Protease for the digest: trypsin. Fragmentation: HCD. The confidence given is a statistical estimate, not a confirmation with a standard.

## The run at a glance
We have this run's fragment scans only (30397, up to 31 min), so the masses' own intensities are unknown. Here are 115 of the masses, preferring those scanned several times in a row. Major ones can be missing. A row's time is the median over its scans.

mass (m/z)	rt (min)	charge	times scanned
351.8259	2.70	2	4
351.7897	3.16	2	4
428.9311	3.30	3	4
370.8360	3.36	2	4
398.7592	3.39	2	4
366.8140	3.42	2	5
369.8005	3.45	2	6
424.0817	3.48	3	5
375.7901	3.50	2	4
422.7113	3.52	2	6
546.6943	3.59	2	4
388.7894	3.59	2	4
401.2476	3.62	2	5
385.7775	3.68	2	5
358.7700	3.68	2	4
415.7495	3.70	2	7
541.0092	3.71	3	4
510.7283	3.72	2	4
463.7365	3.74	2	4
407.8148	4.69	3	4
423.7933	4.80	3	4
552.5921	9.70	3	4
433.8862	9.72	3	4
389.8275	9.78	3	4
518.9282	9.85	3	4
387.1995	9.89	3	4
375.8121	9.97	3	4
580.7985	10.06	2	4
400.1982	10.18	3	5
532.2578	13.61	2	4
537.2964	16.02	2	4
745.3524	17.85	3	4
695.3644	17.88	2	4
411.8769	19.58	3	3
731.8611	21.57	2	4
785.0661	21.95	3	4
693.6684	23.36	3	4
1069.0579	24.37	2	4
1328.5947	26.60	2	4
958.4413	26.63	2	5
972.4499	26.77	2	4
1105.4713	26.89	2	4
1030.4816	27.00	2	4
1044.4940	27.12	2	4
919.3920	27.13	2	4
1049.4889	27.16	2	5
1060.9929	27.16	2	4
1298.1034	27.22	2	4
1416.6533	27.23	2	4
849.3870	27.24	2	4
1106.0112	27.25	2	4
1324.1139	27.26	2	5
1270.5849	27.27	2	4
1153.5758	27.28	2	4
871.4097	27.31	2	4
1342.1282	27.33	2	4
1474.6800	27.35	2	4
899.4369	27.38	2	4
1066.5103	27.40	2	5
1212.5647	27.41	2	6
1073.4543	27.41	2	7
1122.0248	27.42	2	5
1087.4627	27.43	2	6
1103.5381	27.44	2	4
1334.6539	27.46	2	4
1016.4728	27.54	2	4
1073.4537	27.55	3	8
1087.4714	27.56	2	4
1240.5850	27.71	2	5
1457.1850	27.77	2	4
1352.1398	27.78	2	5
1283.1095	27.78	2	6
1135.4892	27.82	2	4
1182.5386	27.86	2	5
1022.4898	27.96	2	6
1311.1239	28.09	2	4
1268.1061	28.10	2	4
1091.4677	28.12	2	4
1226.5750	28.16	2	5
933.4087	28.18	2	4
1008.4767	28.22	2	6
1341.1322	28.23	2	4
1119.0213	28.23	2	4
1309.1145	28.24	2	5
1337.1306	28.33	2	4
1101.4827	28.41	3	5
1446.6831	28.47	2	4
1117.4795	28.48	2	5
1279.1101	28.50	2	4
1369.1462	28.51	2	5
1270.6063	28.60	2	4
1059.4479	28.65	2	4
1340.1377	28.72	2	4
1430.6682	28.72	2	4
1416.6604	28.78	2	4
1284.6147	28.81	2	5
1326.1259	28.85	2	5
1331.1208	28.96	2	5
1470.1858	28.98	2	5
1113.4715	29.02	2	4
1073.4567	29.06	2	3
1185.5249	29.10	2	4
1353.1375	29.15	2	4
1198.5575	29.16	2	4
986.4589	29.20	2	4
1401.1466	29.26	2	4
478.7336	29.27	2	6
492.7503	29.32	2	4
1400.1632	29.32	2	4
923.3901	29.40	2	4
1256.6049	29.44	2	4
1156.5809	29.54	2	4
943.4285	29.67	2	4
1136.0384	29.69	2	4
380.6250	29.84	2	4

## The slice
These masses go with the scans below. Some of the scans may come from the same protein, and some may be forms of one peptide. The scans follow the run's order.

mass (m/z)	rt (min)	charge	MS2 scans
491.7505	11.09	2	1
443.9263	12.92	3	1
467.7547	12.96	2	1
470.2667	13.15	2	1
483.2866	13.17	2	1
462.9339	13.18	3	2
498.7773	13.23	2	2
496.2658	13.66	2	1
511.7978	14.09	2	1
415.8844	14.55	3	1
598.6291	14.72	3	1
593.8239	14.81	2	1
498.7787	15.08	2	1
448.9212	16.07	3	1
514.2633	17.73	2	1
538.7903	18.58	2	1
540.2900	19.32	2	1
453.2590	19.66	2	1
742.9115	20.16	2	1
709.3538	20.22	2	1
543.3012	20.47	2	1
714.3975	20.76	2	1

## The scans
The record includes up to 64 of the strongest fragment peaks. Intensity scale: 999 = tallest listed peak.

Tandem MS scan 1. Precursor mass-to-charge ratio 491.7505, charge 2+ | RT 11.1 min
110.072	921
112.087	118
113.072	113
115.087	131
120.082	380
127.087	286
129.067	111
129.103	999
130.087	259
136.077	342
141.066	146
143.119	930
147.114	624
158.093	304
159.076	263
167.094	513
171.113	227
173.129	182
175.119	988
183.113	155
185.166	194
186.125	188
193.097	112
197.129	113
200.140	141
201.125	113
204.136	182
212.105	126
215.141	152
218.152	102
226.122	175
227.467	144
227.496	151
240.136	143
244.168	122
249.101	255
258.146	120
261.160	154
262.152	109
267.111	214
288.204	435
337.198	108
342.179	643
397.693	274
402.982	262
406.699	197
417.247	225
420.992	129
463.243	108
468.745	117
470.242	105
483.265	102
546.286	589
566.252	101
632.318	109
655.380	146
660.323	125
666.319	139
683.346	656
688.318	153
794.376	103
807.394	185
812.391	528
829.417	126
Best match: GLEHEELR
Probability: 0.98
Next best: none
Fragment annotation: 110.072 -> imm(H); 112.087 -> imm(R-NH3); 143.119 -> a2; 158.093 -> y1-NH3; 171.113 -> b2; 175.119 -> y1; 249.101 -> EH-H2O internal; 267.111 -> EH internal; 288.204 -> y2; 342.179 -> y5++; 397.693 -> y6-H2O++; 406.699 -> y6++; 417.247 -> y3; 463.243 -> y7++; 546.286 -> y4; 566.252 -> b5; 666.319 -> y5-NH3; 683.346 -> y5; 794.376 -> y6-H2O; 812.391 -> y6

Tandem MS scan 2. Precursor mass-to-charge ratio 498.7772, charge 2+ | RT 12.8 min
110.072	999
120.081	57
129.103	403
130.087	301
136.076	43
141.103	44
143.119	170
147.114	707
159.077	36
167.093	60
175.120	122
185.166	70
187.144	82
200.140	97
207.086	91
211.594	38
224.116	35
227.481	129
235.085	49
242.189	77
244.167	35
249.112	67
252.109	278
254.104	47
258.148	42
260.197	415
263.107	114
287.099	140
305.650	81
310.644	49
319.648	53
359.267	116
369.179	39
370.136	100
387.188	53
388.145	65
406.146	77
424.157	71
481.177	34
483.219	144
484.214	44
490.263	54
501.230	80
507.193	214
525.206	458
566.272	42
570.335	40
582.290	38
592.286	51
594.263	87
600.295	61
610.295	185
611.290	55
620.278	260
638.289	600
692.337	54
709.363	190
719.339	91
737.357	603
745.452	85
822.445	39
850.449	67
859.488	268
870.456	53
Best match: HND[+57.0215]TIVLK
Probability: 0.90
Next best: none
Fragment annotation: 110.072 -> imm(H); 129.103 -> y1-H2O; 130.087 -> y1-NH3; 147.114 -> y1; 224.116 -> a2; 235.085 -> b2-NH3; 242.189 -> y2-H2O; 252.109 -> b2; 254.104 -> b4-H2O++; 260.197 -> y2; 263.107 -> b4++; 287.099 -> ND[+57.0215] internal; 310.644 -> b5-H2O++; 319.648 -> b5++; 359.267 -> y3; 369.179 -> b6++; 370.136 -> ND[+57.0215]T-H2O internal; 387.188 -> D[+57.0215]TI internal; 388.145 -> ND[+57.0215]T internal; 406.146 -> b3-H2O; 424.157 -> b3; 490.263 -> prec-NH3++; 501.230 -> ND[+57.0215]TI internal; 507.193 -> b4-H2O; 525.206 -> b4; 610.295 -> a5; 620.278 -> b5-H2O; 638.289 -> b5; 709.363 -> a6; 719.339 -> b6-H2O; 737.357 -> b6; 745.452 -> y6; 822.445 -> a7; 850.449 -> b7; 859.488 -> y7

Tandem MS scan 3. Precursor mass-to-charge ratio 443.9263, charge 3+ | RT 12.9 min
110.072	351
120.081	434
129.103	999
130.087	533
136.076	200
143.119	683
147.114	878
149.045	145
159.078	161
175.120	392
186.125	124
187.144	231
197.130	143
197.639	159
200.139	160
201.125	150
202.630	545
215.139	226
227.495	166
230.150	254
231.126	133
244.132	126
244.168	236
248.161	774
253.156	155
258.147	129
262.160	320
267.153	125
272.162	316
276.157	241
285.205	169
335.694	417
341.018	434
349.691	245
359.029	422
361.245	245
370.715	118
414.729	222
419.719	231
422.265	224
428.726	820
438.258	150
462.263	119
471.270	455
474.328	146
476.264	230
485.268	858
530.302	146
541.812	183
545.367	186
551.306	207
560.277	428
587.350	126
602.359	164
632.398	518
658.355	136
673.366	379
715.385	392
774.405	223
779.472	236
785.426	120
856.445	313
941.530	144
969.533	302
Best match: RKHEFSALLTK
Probability: 0.99
Next best: none
Fragment annotation: 110.072 -> imm(H); 120.081 -> imm(F); 129.103 -> y1-H2O; 130.087 -> y1-NH3; 147.114 -> y1; 159.078 -> SA internal; 187.144 -> LT-CO internal; 197.130 -> LT-H2O internal; 202.630 -> b3-H2O++; 215.139 -> LT internal; 230.150 -> y2-H2O; 248.161 -> y2; 267.153 -> b4-H2O++; 272.162 -> SAL internal; 276.157 -> b4++; 285.205 -> b2; 349.691 -> b5++; 361.245 -> y3; 419.719 -> b7-H2O++; 422.265 -> b3; 428.726 -> b7++; 438.258 -> prec-NH3+++; 474.328 -> y4; 476.264 -> b8-H2O++; 485.268 -> b8++; 541.812 -> b9++; 545.367 -> y5; 551.306 -> b4; 632.398 -> y6; 779.472 -> y7; 856.445 -> b7; 941.530 -> a8; 969.533 -> b8

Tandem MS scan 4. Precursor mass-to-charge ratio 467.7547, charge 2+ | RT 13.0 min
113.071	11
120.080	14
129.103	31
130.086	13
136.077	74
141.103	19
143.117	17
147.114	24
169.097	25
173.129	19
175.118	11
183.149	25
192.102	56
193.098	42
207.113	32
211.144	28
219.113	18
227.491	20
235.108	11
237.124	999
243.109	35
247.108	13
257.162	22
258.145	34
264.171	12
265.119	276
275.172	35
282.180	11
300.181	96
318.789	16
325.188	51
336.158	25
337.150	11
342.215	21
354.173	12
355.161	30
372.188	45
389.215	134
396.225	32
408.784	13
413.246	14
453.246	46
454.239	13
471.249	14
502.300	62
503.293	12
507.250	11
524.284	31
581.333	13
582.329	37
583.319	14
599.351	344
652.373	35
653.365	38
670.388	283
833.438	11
Best match: TYAPLNQK
Probability: 0.99
Next best: none
Fragment annotation: 129.103 -> y1-H2O; 130.086 -> y1-NH3; 136.077 -> imm(Y); 141.103 -> AP-CO internal; 147.114 -> y1; 169.097 -> AP internal; 183.149 -> PL-CO internal; 207.113 -> YA-CO internal; 211.144 -> PL internal; 235.108 -> YA internal; 237.124 -> a2; 243.109 -> NQ internal; 247.108 -> b2-H2O; 257.162 -> y2-H2O; 258.145 -> y2-NH3; 265.119 -> b2; 275.172 -> y2; 282.180 -> APL internal; 300.181 -> y5++; 325.188 -> PLN internal; 336.158 -> b3; 372.188 -> y3-NH3; 389.215 -> y3; 396.225 -> APLN internal; 453.246 -> PLNQ internal; 502.300 -> y4; 582.329 -> y5-NH3; 599.351 -> y5; 653.365 -> y6-NH3; 670.388 -> y6

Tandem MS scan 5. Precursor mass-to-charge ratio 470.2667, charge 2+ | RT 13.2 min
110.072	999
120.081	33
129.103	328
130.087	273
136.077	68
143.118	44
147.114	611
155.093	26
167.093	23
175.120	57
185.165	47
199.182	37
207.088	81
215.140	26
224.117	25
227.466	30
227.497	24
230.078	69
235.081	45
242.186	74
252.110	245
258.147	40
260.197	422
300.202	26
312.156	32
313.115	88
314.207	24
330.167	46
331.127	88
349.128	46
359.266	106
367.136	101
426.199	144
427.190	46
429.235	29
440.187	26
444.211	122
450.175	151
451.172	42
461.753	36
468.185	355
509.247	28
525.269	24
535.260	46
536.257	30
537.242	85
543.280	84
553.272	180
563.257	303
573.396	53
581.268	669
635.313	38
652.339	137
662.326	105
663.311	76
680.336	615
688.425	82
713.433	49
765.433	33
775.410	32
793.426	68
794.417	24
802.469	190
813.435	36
Compared with scan 2, this peptide measures about 57.02 Da lighter. Shared peaks include that scan's b2, y1, y2 and y3. Moved by the same mass: that scan's b3 to 367.136, b4 to 468.185, b5 to 581.268, b6 to 680.336, b7 to 793.426.
Best match: HNDTIVLK
Probability: 0.99
Next best: none
Fragment annotation: 110.072 -> imm(H); 129.103 -> y1-H2O; 130.087 -> y1-NH3; 147.114 -> y1; 215.140 -> TI internal; 224.117 -> a2; 230.078 -> ND internal; 235.081 -> b2-NH3; 242.186 -> y2-H2O; 252.110 -> b2; 260.197 -> y2; 312.156 -> DTI-H2O internal; 313.115 -> NDT-H2O internal; 314.207 -> TIV internal; 330.167 -> DTI internal; 331.127 -> NDT internal; 349.128 -> b3-H2O; 359.266 -> y3; 367.136 -> b3; 429.235 -> DTIV internal; 440.187 -> a4; 444.211 -> NDTI internal; 450.175 -> b4-H2O; 461.753 -> prec-NH3++; 468.185 -> b4; 553.272 -> a5; 563.257 -> b5-H2O; 573.396 -> y5; 581.268 -> b5; 652.339 -> a6; 662.326 -> b6-H2O; 663.311 -> b6-NH3; 680.336 -> b6; 688.425 -> y6; 775.410 -> b7-H2O; 793.426 -> b7; 802.469 -> y7

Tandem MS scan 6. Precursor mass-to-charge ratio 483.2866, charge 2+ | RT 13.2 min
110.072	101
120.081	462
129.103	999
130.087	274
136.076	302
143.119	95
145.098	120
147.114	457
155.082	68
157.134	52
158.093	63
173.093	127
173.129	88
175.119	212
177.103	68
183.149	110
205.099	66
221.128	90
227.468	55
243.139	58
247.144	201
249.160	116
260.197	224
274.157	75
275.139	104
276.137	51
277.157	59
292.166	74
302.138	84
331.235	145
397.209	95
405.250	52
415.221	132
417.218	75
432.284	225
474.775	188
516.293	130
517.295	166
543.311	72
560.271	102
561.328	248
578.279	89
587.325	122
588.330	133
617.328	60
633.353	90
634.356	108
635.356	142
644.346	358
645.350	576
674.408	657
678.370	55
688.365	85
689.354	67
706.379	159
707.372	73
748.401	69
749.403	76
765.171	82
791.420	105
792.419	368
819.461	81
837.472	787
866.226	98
Best match: KYIETALK
Probability: 0.99
Next best: none
Fragment annotation: 129.103 -> y1-H2O; 130.087 -> y1-NH3; 136.076 -> imm(Y); 147.114 -> y1; 260.197 -> y2; 274.157 -> b2-H2O; 275.139 -> b2-NH3; 292.166 -> b2; 302.138 -> ETA internal; 331.235 -> y3; 405.250 -> b3; 415.221 -> IETA internal; 432.284 -> y4; 474.775 -> prec-NH3++; 543.311 -> y5-H2O; 561.328 -> y5; 617.328 -> b5-H2O; 674.408 -> y6; 688.365 -> b6-H2O; 689.354 -> b6-NH3; 706.379 -> b6; 819.461 -> b7; 837.472 -> y7

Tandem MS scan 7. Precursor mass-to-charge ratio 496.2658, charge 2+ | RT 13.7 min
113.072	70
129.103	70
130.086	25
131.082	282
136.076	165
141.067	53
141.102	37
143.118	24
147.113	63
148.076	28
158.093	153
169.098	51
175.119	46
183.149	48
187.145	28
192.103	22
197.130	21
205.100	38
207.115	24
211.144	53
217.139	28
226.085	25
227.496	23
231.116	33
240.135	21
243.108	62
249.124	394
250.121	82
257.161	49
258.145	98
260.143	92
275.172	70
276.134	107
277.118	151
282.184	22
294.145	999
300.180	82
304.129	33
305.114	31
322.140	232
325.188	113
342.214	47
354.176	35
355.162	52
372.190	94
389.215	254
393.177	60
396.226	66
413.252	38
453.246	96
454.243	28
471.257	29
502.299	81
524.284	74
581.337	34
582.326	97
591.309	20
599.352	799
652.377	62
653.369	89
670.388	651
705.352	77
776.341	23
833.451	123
Against scan 4, the neutral mass is about 57.02 Da heavier. Recurring here: scan 4's y1, y2, y3, y4, y5, y5++ and y6. Moved by the same mass: scan 4's b2 to 322.140, b3 to 393.177.
Best match: [+57.0215]-TYAPLNQK
Probability: 0.80
Next best: none
Fragment annotation: 129.103 -> y1-H2O; 130.086 -> y1-NH3; 131.082 -> a1; 136.076 -> imm(Y); 141.102 -> AP-CO internal; 147.113 -> y1; 169.098 -> AP internal; 183.149 -> PL-CO internal; 211.144 -> PL internal; 243.108 -> NQ internal; 257.161 -> y2-H2O; 258.145 -> y2-NH3; 275.172 -> y2; 294.145 -> a2; 300.180 -> y5++; 304.129 -> b2-H2O; 322.140 -> b2; 325.188 -> PLN internal; 372.190 -> y3-NH3; 389.215 -> y3; 393.177 -> b3; 396.226 -> APLN internal; 453.246 -> PLNQ internal; 502.299 -> y4; 582.326 -> y5-NH3; 599.352 -> y5; 653.369 -> y6-NH3; 670.388 -> y6; 833.451 -> y7

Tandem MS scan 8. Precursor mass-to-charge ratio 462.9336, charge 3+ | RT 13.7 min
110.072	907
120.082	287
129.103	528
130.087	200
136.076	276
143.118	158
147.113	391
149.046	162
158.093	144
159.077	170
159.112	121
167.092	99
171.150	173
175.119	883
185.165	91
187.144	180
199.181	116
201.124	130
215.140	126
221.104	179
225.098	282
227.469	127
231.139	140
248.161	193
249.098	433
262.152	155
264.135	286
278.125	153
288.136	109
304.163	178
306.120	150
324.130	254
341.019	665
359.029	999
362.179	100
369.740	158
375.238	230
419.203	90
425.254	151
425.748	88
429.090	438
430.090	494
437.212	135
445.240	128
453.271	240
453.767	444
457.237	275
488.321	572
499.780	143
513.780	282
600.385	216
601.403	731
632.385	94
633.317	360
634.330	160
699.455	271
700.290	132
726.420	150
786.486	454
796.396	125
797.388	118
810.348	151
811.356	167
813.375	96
Best match: RKH[+57.0215]EFSALLTK
Probability: 0.30
Next best: RKHE[+57.0215]FSALLTK - 0.25
The site of the modification is ambiguous.
Fragment annotation for the leading candidate: 110.072 -> imm(H); 120.082 -> imm(F); 129.103 -> y1-H2O; 130.087 -> y1-NH3; 147.113 -> y1; 231.139 -> b3-H2O++; 248.161 -> y2; 457.237 -> b7++; 513.780 -> b8++

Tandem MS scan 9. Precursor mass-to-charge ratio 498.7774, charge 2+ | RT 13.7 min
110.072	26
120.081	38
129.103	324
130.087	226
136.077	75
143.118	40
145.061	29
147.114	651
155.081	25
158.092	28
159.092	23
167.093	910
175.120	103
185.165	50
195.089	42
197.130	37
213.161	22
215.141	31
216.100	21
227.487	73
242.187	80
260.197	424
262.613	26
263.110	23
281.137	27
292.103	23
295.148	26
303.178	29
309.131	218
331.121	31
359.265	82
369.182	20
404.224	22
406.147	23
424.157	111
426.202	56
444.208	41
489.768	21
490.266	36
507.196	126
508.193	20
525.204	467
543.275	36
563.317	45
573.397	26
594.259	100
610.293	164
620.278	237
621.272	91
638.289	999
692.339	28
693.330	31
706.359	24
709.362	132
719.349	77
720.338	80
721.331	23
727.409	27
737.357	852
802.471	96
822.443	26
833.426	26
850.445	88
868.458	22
Same precursor as scan 2. A modification may sit on another residue here, which would move the fragments between the two sites. The peaks in common include scan 2's b4++, b5, b6, b6++, b7, y1, y2 and y3.
Best match: [+57.0215]-HNDTIVLK
Probability: 0.85
Next best: none
Fragment annotation: 110.072 -> imm(H); 129.103 -> y1-H2O; 130.087 -> y1-NH3; 147.114 -> y1; 167.093 -> a1; 185.165 -> IV-CO internal; 195.089 -> b1; 213.161 -> IV internal; 242.187 -> y2-H2O; 260.197 -> y2; 263.110 -> b4++; 281.137 -> a2; 292.103 -> b2-NH3; 309.131 -> b2; 359.265 -> y3; 369.182 -> b6++; 406.147 -> b3-H2O; 424.157 -> b3; 444.208 -> NDTI internal; 489.768 -> prec-H2O++; 490.266 -> prec-NH3++; 507.196 -> b4-H2O; 525.204 -> b4; 573.397 -> y5; 610.293 -> a5; 620.278 -> b5-H2O; 638.289 -> b5; 709.362 -> a6; 719.349 -> b6-H2O; 720.338 -> b6-NH3; 737.357 -> b6; 802.471 -> y7; 822.443 -> a7; 833.426 -> b7-NH3; 850.445 -> b7

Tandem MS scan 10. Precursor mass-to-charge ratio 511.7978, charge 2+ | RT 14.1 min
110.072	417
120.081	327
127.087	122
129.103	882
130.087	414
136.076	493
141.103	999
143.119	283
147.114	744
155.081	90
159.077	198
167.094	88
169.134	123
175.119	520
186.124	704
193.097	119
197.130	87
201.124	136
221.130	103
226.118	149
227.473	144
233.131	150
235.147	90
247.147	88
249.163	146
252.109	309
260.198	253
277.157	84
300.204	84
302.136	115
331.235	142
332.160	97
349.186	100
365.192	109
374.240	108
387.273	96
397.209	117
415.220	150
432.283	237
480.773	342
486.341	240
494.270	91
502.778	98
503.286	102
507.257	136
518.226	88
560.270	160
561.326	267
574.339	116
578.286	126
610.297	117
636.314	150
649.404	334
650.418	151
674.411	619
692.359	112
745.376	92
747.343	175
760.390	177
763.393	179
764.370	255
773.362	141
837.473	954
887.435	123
Relative to scan 6, the neutral mass is about 57.02 Da heavier. Shared peaks include scan 6's y1, y2, y3, y4, y5, y6 and y7. Shifted by that mass: scan 6's b2 to 349.186, b6 to 763.393.
Best match: [+57.0215]-KYIETALK
Probability: 0.85
Next best: K[+57.0215]YIETALK - 0.05
The site of the modification is ambiguous.
Fragment annotation for the leading candidate: 129.103 -> y1-H2O; 130.087 -> y1-NH3; 136.076 -> imm(Y); 147.114 -> y1; 186.124 -> b1; 260.198 -> y2; 302.136 -> ETA internal; 331.235 -> y3; 332.160 -> b2-NH3; 349.186 -> b2; 415.220 -> IETA internal; 432.283 -> y4; 503.286 -> prec-NH3++; 561.326 -> y5; 674.411 -> y6; 692.359 -> b5; 763.393 -> b6; 837.473 -> y7

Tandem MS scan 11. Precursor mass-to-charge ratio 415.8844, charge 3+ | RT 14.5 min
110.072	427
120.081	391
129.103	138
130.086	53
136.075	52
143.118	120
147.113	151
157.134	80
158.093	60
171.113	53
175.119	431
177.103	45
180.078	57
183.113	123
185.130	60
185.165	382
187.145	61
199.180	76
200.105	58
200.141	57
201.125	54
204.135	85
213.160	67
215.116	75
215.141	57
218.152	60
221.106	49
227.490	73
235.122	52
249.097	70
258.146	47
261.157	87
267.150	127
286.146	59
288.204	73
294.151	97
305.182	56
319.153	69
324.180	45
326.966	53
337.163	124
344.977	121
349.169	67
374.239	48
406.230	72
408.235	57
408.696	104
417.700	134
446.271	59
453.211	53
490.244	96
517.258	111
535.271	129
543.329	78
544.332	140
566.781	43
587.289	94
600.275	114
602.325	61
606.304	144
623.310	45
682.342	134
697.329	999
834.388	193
Best match: IVAQHPFYDR
Probability: 0.99
Next best: none
Fragment annotation: 110.072 -> imm(H); 120.081 -> imm(F); 136.075 -> imm(Y); 143.118 -> VA-CO internal; 158.093 -> y1-NH3; 171.113 -> VA internal; 175.119 -> y1; 185.165 -> a2; 200.105 -> AQ internal; 213.160 -> b2; 235.122 -> HP internal; 337.163 -> AQH internal; 349.169 -> y5++; 408.696 -> y6-H2O++; 417.700 -> y6++; 453.211 -> y3; 566.781 -> y9++; 600.275 -> y4; 697.329 -> y5; 834.388 -> y6

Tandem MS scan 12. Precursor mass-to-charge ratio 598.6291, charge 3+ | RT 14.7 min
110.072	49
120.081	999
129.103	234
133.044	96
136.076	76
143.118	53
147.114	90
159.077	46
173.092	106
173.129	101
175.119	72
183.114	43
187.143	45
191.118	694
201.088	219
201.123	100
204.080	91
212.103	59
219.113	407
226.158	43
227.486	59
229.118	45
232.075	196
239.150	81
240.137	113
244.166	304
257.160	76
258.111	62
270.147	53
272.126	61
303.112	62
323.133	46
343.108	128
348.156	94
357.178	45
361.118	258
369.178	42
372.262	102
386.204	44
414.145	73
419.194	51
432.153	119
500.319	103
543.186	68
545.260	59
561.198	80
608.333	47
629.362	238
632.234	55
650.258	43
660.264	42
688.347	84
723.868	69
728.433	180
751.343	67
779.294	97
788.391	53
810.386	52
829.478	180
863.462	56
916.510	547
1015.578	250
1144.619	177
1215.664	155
Best match: FAEAC[+57.0215]AEVSTVEQKPK
Probability: 0.99
Next best: none
Fragment annotation: 120.081 -> imm(F); 129.103 -> y1-H2O; 133.044 -> imm(C(cam)); 147.114 -> y1; 173.092 -> AE-CO internal; 173.129 -> TV-CO internal; 183.114 -> TV-H2O internal; 191.118 -> a2; 201.088 -> AE internal; 201.123 -> TV internal; 204.080 -> AC[+57.0215]-CO internal; 219.113 -> b2; 229.118 -> EV internal; 232.075 -> AC[+57.0215] internal; 244.166 -> y2; 257.160 -> QK internal; 258.111 -> EQ internal; 272.126 -> AEA internal; 303.112 -> AC[+57.0215]A internal; 343.108 -> EAC[+57.0215]-H2O internal; 348.156 -> b3; 357.178 -> VEQ internal; 361.118 -> EAC[+57.0215] internal; 372.262 -> y3; 386.204 -> EQK internal; 419.194 -> b4; 432.153 -> AEAC[+57.0215] internal; 500.319 -> y4; 608.333 -> y11++; 629.362 -> y5; 650.258 -> b6; 688.347 -> y12++; 723.868 -> y13++; 728.433 -> y6; 779.294 -> b7; 788.391 -> y14++; 829.478 -> y7; 916.510 -> y8; 1015.578 -> y9; 1144.619 -> y10; 1215.664 -> y11

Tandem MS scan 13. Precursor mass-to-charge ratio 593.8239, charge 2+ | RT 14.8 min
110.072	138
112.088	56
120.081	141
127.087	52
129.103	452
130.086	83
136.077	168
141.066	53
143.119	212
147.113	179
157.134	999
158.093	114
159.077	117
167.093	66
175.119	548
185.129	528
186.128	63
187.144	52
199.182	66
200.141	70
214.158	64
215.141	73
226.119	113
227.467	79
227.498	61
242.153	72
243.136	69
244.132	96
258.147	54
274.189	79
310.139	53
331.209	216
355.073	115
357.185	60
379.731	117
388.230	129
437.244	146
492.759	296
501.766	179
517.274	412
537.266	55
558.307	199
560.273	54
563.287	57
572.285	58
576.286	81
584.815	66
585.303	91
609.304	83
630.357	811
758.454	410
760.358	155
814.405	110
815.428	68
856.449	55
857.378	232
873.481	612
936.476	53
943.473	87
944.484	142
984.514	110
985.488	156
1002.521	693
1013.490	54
Best match: ALEDKLENVR
Probability: 0.99
Next best: none
Fragment annotation: 112.088 -> imm(R-NH3); 157.134 -> a2; 158.093 -> y1-NH3; 175.119 -> y1; 185.129 -> b2; 215.141 -> LE-CO internal; 243.136 -> LE internal; 244.132 -> DK internal; 274.189 -> y2; 379.731 -> y6++; 388.230 -> y3; 437.244 -> y7++; 492.759 -> y8-H2O++; 501.766 -> y8++; 517.274 -> y4; 558.307 -> y9++; 584.815 -> prec-H2O++; 630.357 -> y5; 758.454 -> y6; 856.449 -> y7-NH3; 873.481 -> y7; 984.514 -> y8-H2O; 985.488 -> y8-NH3; 1002.521 -> y8

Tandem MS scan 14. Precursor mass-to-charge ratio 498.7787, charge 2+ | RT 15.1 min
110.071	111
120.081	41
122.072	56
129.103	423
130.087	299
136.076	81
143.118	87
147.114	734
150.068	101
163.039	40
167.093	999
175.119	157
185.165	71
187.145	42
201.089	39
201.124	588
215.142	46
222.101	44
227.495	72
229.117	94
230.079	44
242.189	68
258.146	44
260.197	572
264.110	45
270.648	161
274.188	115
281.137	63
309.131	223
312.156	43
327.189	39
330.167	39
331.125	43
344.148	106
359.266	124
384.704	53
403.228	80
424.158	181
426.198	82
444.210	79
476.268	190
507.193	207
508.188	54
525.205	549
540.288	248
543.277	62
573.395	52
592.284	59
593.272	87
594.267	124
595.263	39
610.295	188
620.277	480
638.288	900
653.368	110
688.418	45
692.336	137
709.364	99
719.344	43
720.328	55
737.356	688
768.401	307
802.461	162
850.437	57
Same precursor as scan 9. Shared peaks include scan 9's b5, b6, b7, y1, y2, y3, y5 and y7.
Best match: [+57.0215]-HNDTIVLK
Probability: 0.85
Next best: none
Fragment annotation: 110.071 -> imm(H); 129.103 -> y1-H2O; 130.087 -> y1-NH3; 147.114 -> y1; 167.093 -> a1; 230.079 -> ND internal; 260.197 -> y2; 281.137 -> a2; 309.131 -> b2; 312.156 -> DTI-H2O internal; 330.167 -> DTI internal; 331.125 -> NDT internal; 359.266 -> y3; 424.158 -> b3; 444.210 -> NDTI internal; 507.193 -> b4-H2O; 508.188 -> b4-NH3; 525.205 -> b4; 573.395 -> y5; 610.295 -> a5; 620.277 -> b5-H2O; 638.288 -> b5; 688.418 -> y6; 709.364 -> a6; 719.344 -> b6-H2O; 720.328 -> b6-NH3; 737.356 -> b6; 802.461 -> y7; 850.437 -> b7

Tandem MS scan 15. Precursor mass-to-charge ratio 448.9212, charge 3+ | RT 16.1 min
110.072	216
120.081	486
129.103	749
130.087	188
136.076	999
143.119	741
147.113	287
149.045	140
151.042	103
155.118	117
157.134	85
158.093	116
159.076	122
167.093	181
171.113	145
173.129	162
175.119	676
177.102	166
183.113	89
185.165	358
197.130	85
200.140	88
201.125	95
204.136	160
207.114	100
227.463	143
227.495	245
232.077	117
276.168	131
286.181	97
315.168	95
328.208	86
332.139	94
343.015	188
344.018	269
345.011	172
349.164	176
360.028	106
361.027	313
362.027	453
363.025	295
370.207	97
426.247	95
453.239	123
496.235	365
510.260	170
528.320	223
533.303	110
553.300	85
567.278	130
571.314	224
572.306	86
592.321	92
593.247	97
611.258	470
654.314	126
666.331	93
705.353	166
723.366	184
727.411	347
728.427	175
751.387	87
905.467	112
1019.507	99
Best match: LVINSLGDKETR
Probability: 0.99
Next best: none
Fragment annotation: 158.093 -> y1-NH3; 175.119 -> y1; 185.165 -> a2; 276.168 -> y2; 453.239 -> y8++; 510.260 -> y9++; 533.303 -> y4; 705.353 -> y6; 905.467 -> y8; 1019.507 -> y9

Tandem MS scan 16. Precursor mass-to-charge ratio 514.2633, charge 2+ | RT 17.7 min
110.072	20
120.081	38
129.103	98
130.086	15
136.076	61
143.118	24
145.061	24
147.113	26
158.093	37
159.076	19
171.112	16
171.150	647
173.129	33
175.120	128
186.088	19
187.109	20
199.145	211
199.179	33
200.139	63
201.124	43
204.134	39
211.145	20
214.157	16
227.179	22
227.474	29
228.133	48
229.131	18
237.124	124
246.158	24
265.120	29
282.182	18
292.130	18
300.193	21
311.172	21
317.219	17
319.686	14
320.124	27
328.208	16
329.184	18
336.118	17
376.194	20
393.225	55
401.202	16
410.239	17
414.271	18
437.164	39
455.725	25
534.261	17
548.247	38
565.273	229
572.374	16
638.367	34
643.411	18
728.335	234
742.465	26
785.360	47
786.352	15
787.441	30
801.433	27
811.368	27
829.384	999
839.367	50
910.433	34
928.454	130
Best match: VVTYD[+57.0215]FAR
Probability: 0.90
Next best: none
Fragment annotation: 120.081 -> imm(F); 136.076 -> imm(Y); 158.093 -> y1-NH3; 171.150 -> a2; 173.129 -> VT-CO internal; 175.120 -> y1; 199.145 -> b2; 201.124 -> VT internal; 229.131 -> y2-NH3; 237.124 -> TY-CO internal; 246.158 -> y2; 265.120 -> TY internal; 282.182 -> b3-H2O; 292.130 -> D[+57.0215]F-CO internal; 300.193 -> b3; 320.124 -> D[+57.0215]F internal; 336.118 -> YD[+57.0215] internal; 376.194 -> y3-NH3; 393.225 -> y3; 437.164 -> TYD[+57.0215] internal; 455.725 -> y7-H2O++; 548.247 -> y4-NH3; 565.273 -> y4; 728.335 -> y5; 811.368 -> y6-H2O; 829.384 -> y6; 910.433 -> y7-H2O; 928.454 -> y7

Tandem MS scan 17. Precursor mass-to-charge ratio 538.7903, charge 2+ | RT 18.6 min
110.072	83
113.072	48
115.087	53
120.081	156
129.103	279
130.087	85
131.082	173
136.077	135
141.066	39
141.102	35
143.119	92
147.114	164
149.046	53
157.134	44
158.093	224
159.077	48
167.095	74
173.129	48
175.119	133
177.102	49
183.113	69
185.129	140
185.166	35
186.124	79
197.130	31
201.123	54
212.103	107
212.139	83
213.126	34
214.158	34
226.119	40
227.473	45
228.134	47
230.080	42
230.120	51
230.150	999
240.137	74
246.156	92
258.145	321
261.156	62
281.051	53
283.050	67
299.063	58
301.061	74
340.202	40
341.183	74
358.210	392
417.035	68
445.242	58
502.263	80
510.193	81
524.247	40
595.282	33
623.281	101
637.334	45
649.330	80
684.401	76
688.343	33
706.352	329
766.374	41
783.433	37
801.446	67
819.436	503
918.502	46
Best match: [+57.0215]-TVIGFGSPNK
Probability: 0.85
Next best: none
Fragment annotation: 120.081 -> imm(F); 129.103 -> y1-H2O; 130.087 -> y1-NH3; 131.082 -> a1; 147.114 -> y1; 159.077 -> b1; 212.103 -> PN internal; 230.150 -> a2; 240.137 -> b2-H2O; 258.145 -> b2; 261.156 -> y2; 341.183 -> y3-NH3; 358.210 -> y3; 445.242 -> y4; 502.263 -> y5; 649.330 -> y6; 688.343 -> y7-H2O; 706.352 -> y7; 819.436 -> y8; 918.502 -> y9

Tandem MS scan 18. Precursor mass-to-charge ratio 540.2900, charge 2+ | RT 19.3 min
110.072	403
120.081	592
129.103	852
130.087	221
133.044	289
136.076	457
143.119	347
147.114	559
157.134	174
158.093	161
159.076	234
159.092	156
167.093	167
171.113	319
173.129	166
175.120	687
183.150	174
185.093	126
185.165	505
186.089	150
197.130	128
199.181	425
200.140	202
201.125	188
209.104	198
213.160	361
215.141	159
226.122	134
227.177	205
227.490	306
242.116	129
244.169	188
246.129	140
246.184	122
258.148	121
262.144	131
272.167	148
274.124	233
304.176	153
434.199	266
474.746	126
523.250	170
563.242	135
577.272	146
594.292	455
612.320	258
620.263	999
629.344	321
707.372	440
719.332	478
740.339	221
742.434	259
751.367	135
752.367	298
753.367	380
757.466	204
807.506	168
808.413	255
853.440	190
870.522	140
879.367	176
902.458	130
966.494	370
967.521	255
Best match: LGTTLANFDK
Probability: 0.99
Next best: none
Fragment annotation: 120.081 -> imm(F); 129.103 -> y1-H2O; 130.087 -> y1-NH3; 143.119 -> a2; 147.114 -> y1; 171.113 -> b2; 244.169 -> a3; 262.144 -> y2; 474.746 -> y9-H2O++; 523.250 -> y4; 577.272 -> y5-NH3; 594.292 -> y5; 707.372 -> y6; 808.413 -> y7; 966.494 -> y9

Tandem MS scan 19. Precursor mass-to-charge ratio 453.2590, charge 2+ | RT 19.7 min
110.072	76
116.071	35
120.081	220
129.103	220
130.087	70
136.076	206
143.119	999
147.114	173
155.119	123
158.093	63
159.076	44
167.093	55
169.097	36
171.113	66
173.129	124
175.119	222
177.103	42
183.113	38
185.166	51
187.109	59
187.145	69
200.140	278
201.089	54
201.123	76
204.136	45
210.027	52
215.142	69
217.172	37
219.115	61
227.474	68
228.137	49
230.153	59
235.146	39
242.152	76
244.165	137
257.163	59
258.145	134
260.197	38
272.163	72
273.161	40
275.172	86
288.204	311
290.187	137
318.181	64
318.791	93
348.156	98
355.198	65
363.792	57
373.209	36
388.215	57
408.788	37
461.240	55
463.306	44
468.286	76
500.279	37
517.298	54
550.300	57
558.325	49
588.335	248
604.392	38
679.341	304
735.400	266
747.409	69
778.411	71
Best match: [+57.0215]-IFAELQK
Probability: 0.85
Next best: none
Fragment annotation: 120.081 -> imm(F); 129.103 -> y1-H2O; 130.087 -> y1-NH3; 143.119 -> a1; 147.114 -> y1; 171.113 -> b1; 257.163 -> y2-H2O; 258.145 -> y2-NH3; 275.172 -> y2; 290.187 -> a2; 318.181 -> b2; 348.156 -> FAE internal; 461.240 -> FAEL internal; 500.279 -> y4-NH3; 517.298 -> y4; 588.335 -> y5; 735.400 -> y6

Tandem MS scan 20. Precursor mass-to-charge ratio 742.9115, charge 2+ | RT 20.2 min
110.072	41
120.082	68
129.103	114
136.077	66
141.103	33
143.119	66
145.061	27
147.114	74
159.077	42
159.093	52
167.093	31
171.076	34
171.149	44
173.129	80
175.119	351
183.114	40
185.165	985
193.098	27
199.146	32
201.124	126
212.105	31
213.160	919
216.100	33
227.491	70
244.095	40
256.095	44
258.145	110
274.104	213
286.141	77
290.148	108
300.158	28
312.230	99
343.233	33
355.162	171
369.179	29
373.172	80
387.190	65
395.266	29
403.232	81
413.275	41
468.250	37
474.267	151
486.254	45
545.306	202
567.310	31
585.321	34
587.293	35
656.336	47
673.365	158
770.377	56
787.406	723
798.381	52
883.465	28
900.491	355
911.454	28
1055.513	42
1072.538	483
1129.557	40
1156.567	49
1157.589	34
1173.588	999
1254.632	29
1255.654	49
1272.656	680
Best match: LVVTD[+57.0215]INQAAIDR
Probability: 0.90
Next best: none
Fragment annotation: 171.149 -> VV-CO internal; 173.129 -> VT-CO internal; 175.119 -> y1; 183.114 -> VT-H2O internal; 185.165 -> a2; 199.146 -> VV internal; 201.124 -> VT internal; 213.160 -> b2; 256.095 -> TD[+57.0215]-H2O internal; 258.145 -> D[+57.0215]I-CO internal; 274.104 -> TD[+57.0215] internal; 286.141 -> D[+57.0215]I internal; 290.148 -> y2; 300.158 -> AID internal; 312.230 -> b3; 355.162 -> VTD[+57.0215]-H2O internal; 369.179 -> TD[+57.0215]I-H2O internal; 373.172 -> VTD[+57.0215] internal; 387.190 -> TD[+57.0215]I internal; 395.266 -> b4-H2O; 403.232 -> y3; 413.275 -> b4; 474.267 -> y4; 486.254 -> VTD[+57.0215]I internal; 545.306 -> y5; 567.310 -> b5-H2O; 585.321 -> b5; 587.293 -> y10++; 656.336 -> y6-NH3; 673.365 -> y6; 770.377 -> y7-NH3; 787.406 -> y7; 883.465 -> y8-NH3; 900.491 -> y8; 1055.513 -> y9-NH3; 1072.538 -> y9; 1156.567 -> y10-NH3; 1173.588 -> y10; 1254.632 -> y11-H2O; 1272.656 -> y11

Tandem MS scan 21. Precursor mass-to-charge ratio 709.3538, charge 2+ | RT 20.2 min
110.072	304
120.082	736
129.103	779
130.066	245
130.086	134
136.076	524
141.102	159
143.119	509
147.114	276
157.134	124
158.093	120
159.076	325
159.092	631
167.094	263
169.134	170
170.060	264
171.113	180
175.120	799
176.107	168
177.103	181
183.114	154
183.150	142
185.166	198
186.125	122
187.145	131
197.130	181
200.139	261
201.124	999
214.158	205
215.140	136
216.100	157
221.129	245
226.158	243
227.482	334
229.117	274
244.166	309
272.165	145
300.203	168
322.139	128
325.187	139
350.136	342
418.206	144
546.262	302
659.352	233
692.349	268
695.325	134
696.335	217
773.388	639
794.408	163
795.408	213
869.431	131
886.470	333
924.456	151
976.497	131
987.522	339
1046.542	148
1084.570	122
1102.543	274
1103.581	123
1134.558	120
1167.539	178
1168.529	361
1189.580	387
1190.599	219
Best match: DLSDTLNIQNER
Probability: 0.99
Next best: none
Fragment annotation: 158.093 -> y1-NH3; 175.120 -> y1; 201.124 -> a2; 229.117 -> b2; 418.206 -> y3; 546.262 -> y4; 659.352 -> y5; 773.388 -> y6; 869.431 -> y7-NH3; 886.470 -> y7; 987.522 -> y8; 1102.543 -> y9; 1189.580 -> y10

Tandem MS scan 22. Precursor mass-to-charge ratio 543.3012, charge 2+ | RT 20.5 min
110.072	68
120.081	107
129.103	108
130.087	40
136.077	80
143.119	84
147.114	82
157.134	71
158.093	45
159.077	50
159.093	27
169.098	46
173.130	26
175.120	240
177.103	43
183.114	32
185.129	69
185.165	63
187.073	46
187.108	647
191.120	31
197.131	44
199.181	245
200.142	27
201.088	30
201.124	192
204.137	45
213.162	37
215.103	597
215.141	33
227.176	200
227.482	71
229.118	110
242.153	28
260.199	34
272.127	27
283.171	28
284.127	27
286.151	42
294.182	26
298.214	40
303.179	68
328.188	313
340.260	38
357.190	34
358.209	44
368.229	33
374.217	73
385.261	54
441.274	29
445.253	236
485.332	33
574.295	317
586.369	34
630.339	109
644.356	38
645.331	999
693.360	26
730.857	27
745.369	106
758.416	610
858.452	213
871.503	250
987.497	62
Best match: DVLLAEAAGAR
Probability: 0.99
Next best: none
Fragment annotation: 157.134 -> LA-CO internal; 158.093 -> y1-NH3; 175.120 -> y1; 185.129 -> LA internal; 185.165 -> VL-CO internal; 187.108 -> a2; 199.181 -> LL-CO internal; 201.088 -> AE internal; 213.162 -> VL internal; 215.103 -> b2; 227.176 -> LL internal; 272.127 -> AEA internal; 286.151 -> y3-NH3; 298.214 -> LLA internal; 303.179 -> y3; 328.188 -> b3; 357.190 -> y4-NH3; 374.217 -> y4; 441.274 -> b4; 445.253 -> y5; 574.295 -> y6; 645.331 -> y7; 758.416 -> y8; 871.503 -> y9

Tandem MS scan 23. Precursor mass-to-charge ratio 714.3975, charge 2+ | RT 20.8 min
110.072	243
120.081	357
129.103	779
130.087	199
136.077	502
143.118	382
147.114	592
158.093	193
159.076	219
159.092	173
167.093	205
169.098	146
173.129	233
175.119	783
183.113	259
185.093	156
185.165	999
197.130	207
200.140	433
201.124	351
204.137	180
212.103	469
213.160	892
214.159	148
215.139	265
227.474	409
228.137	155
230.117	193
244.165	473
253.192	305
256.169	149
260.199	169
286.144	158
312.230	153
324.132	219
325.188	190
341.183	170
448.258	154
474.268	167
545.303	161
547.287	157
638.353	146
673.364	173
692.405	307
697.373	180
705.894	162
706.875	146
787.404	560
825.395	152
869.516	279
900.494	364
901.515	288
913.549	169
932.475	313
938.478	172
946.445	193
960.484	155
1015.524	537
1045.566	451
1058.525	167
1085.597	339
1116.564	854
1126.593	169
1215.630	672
Relative to scan 20, the neutral mass is about 57.03 Da lighter. Recurring here: that scan's b2, b3, y1, y4, y5, y6, y7 and y8. Shifted by that mass: that scan's y9 to 1015.524, y10 to 1116.564, y11 to 1215.630.
Best match: LVVTDINQAAIDR
Probability: 0.99
Next best: none
Fragment annotation: 158.093 -> y1-NH3; 175.119 -> y1; 185.165 -> a2; 213.160 -> b2; 312.230 -> b3; 474.268 -> y4; 545.303 -> y5; 673.364 -> y6; 705.894 -> prec-NH3++; 787.404 -> y7; 900.494 -> y8; 1015.524 -> y9; 1116.564 -> y10; 1215.630 -> y11

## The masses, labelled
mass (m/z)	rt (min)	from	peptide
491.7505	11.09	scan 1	GLEHEELR
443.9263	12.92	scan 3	RKHEFSALLTK
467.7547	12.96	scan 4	TYAPLNQK
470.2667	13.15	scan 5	HNDTIVLK
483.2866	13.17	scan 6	KYIETALK
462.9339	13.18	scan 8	RKH[+57.0215]EFSALLTK (only a guess)
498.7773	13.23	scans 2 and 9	HND[+57.0215]TIVLK
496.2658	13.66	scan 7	[+57.0215]-TYAPLNQK (uncertain)
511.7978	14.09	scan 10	[+57.0215]-KYIETALK (site uncertain)
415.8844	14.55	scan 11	IVAQHPFYDR
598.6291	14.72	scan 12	FAEAC[+57.0215]AEVSTVEQKPK
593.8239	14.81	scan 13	ALEDKLENVR
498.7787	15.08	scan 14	[+57.0215]-HNDTIVLK
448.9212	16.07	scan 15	LVINSLGDKETR
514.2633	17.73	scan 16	VVTYD[+57.0215]FAR
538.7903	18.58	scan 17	[+57.0215]-TVIGFGSPNK
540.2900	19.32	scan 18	LGTTLANFDK
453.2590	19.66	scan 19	[+57.0215]-IFAELQK
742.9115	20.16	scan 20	LVVTD[+57.0215]INQAAIDR
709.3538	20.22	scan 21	DLSDTLNIQNER
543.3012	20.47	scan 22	DVLLAEAAGAR
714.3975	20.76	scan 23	LVVTDINQAAIDR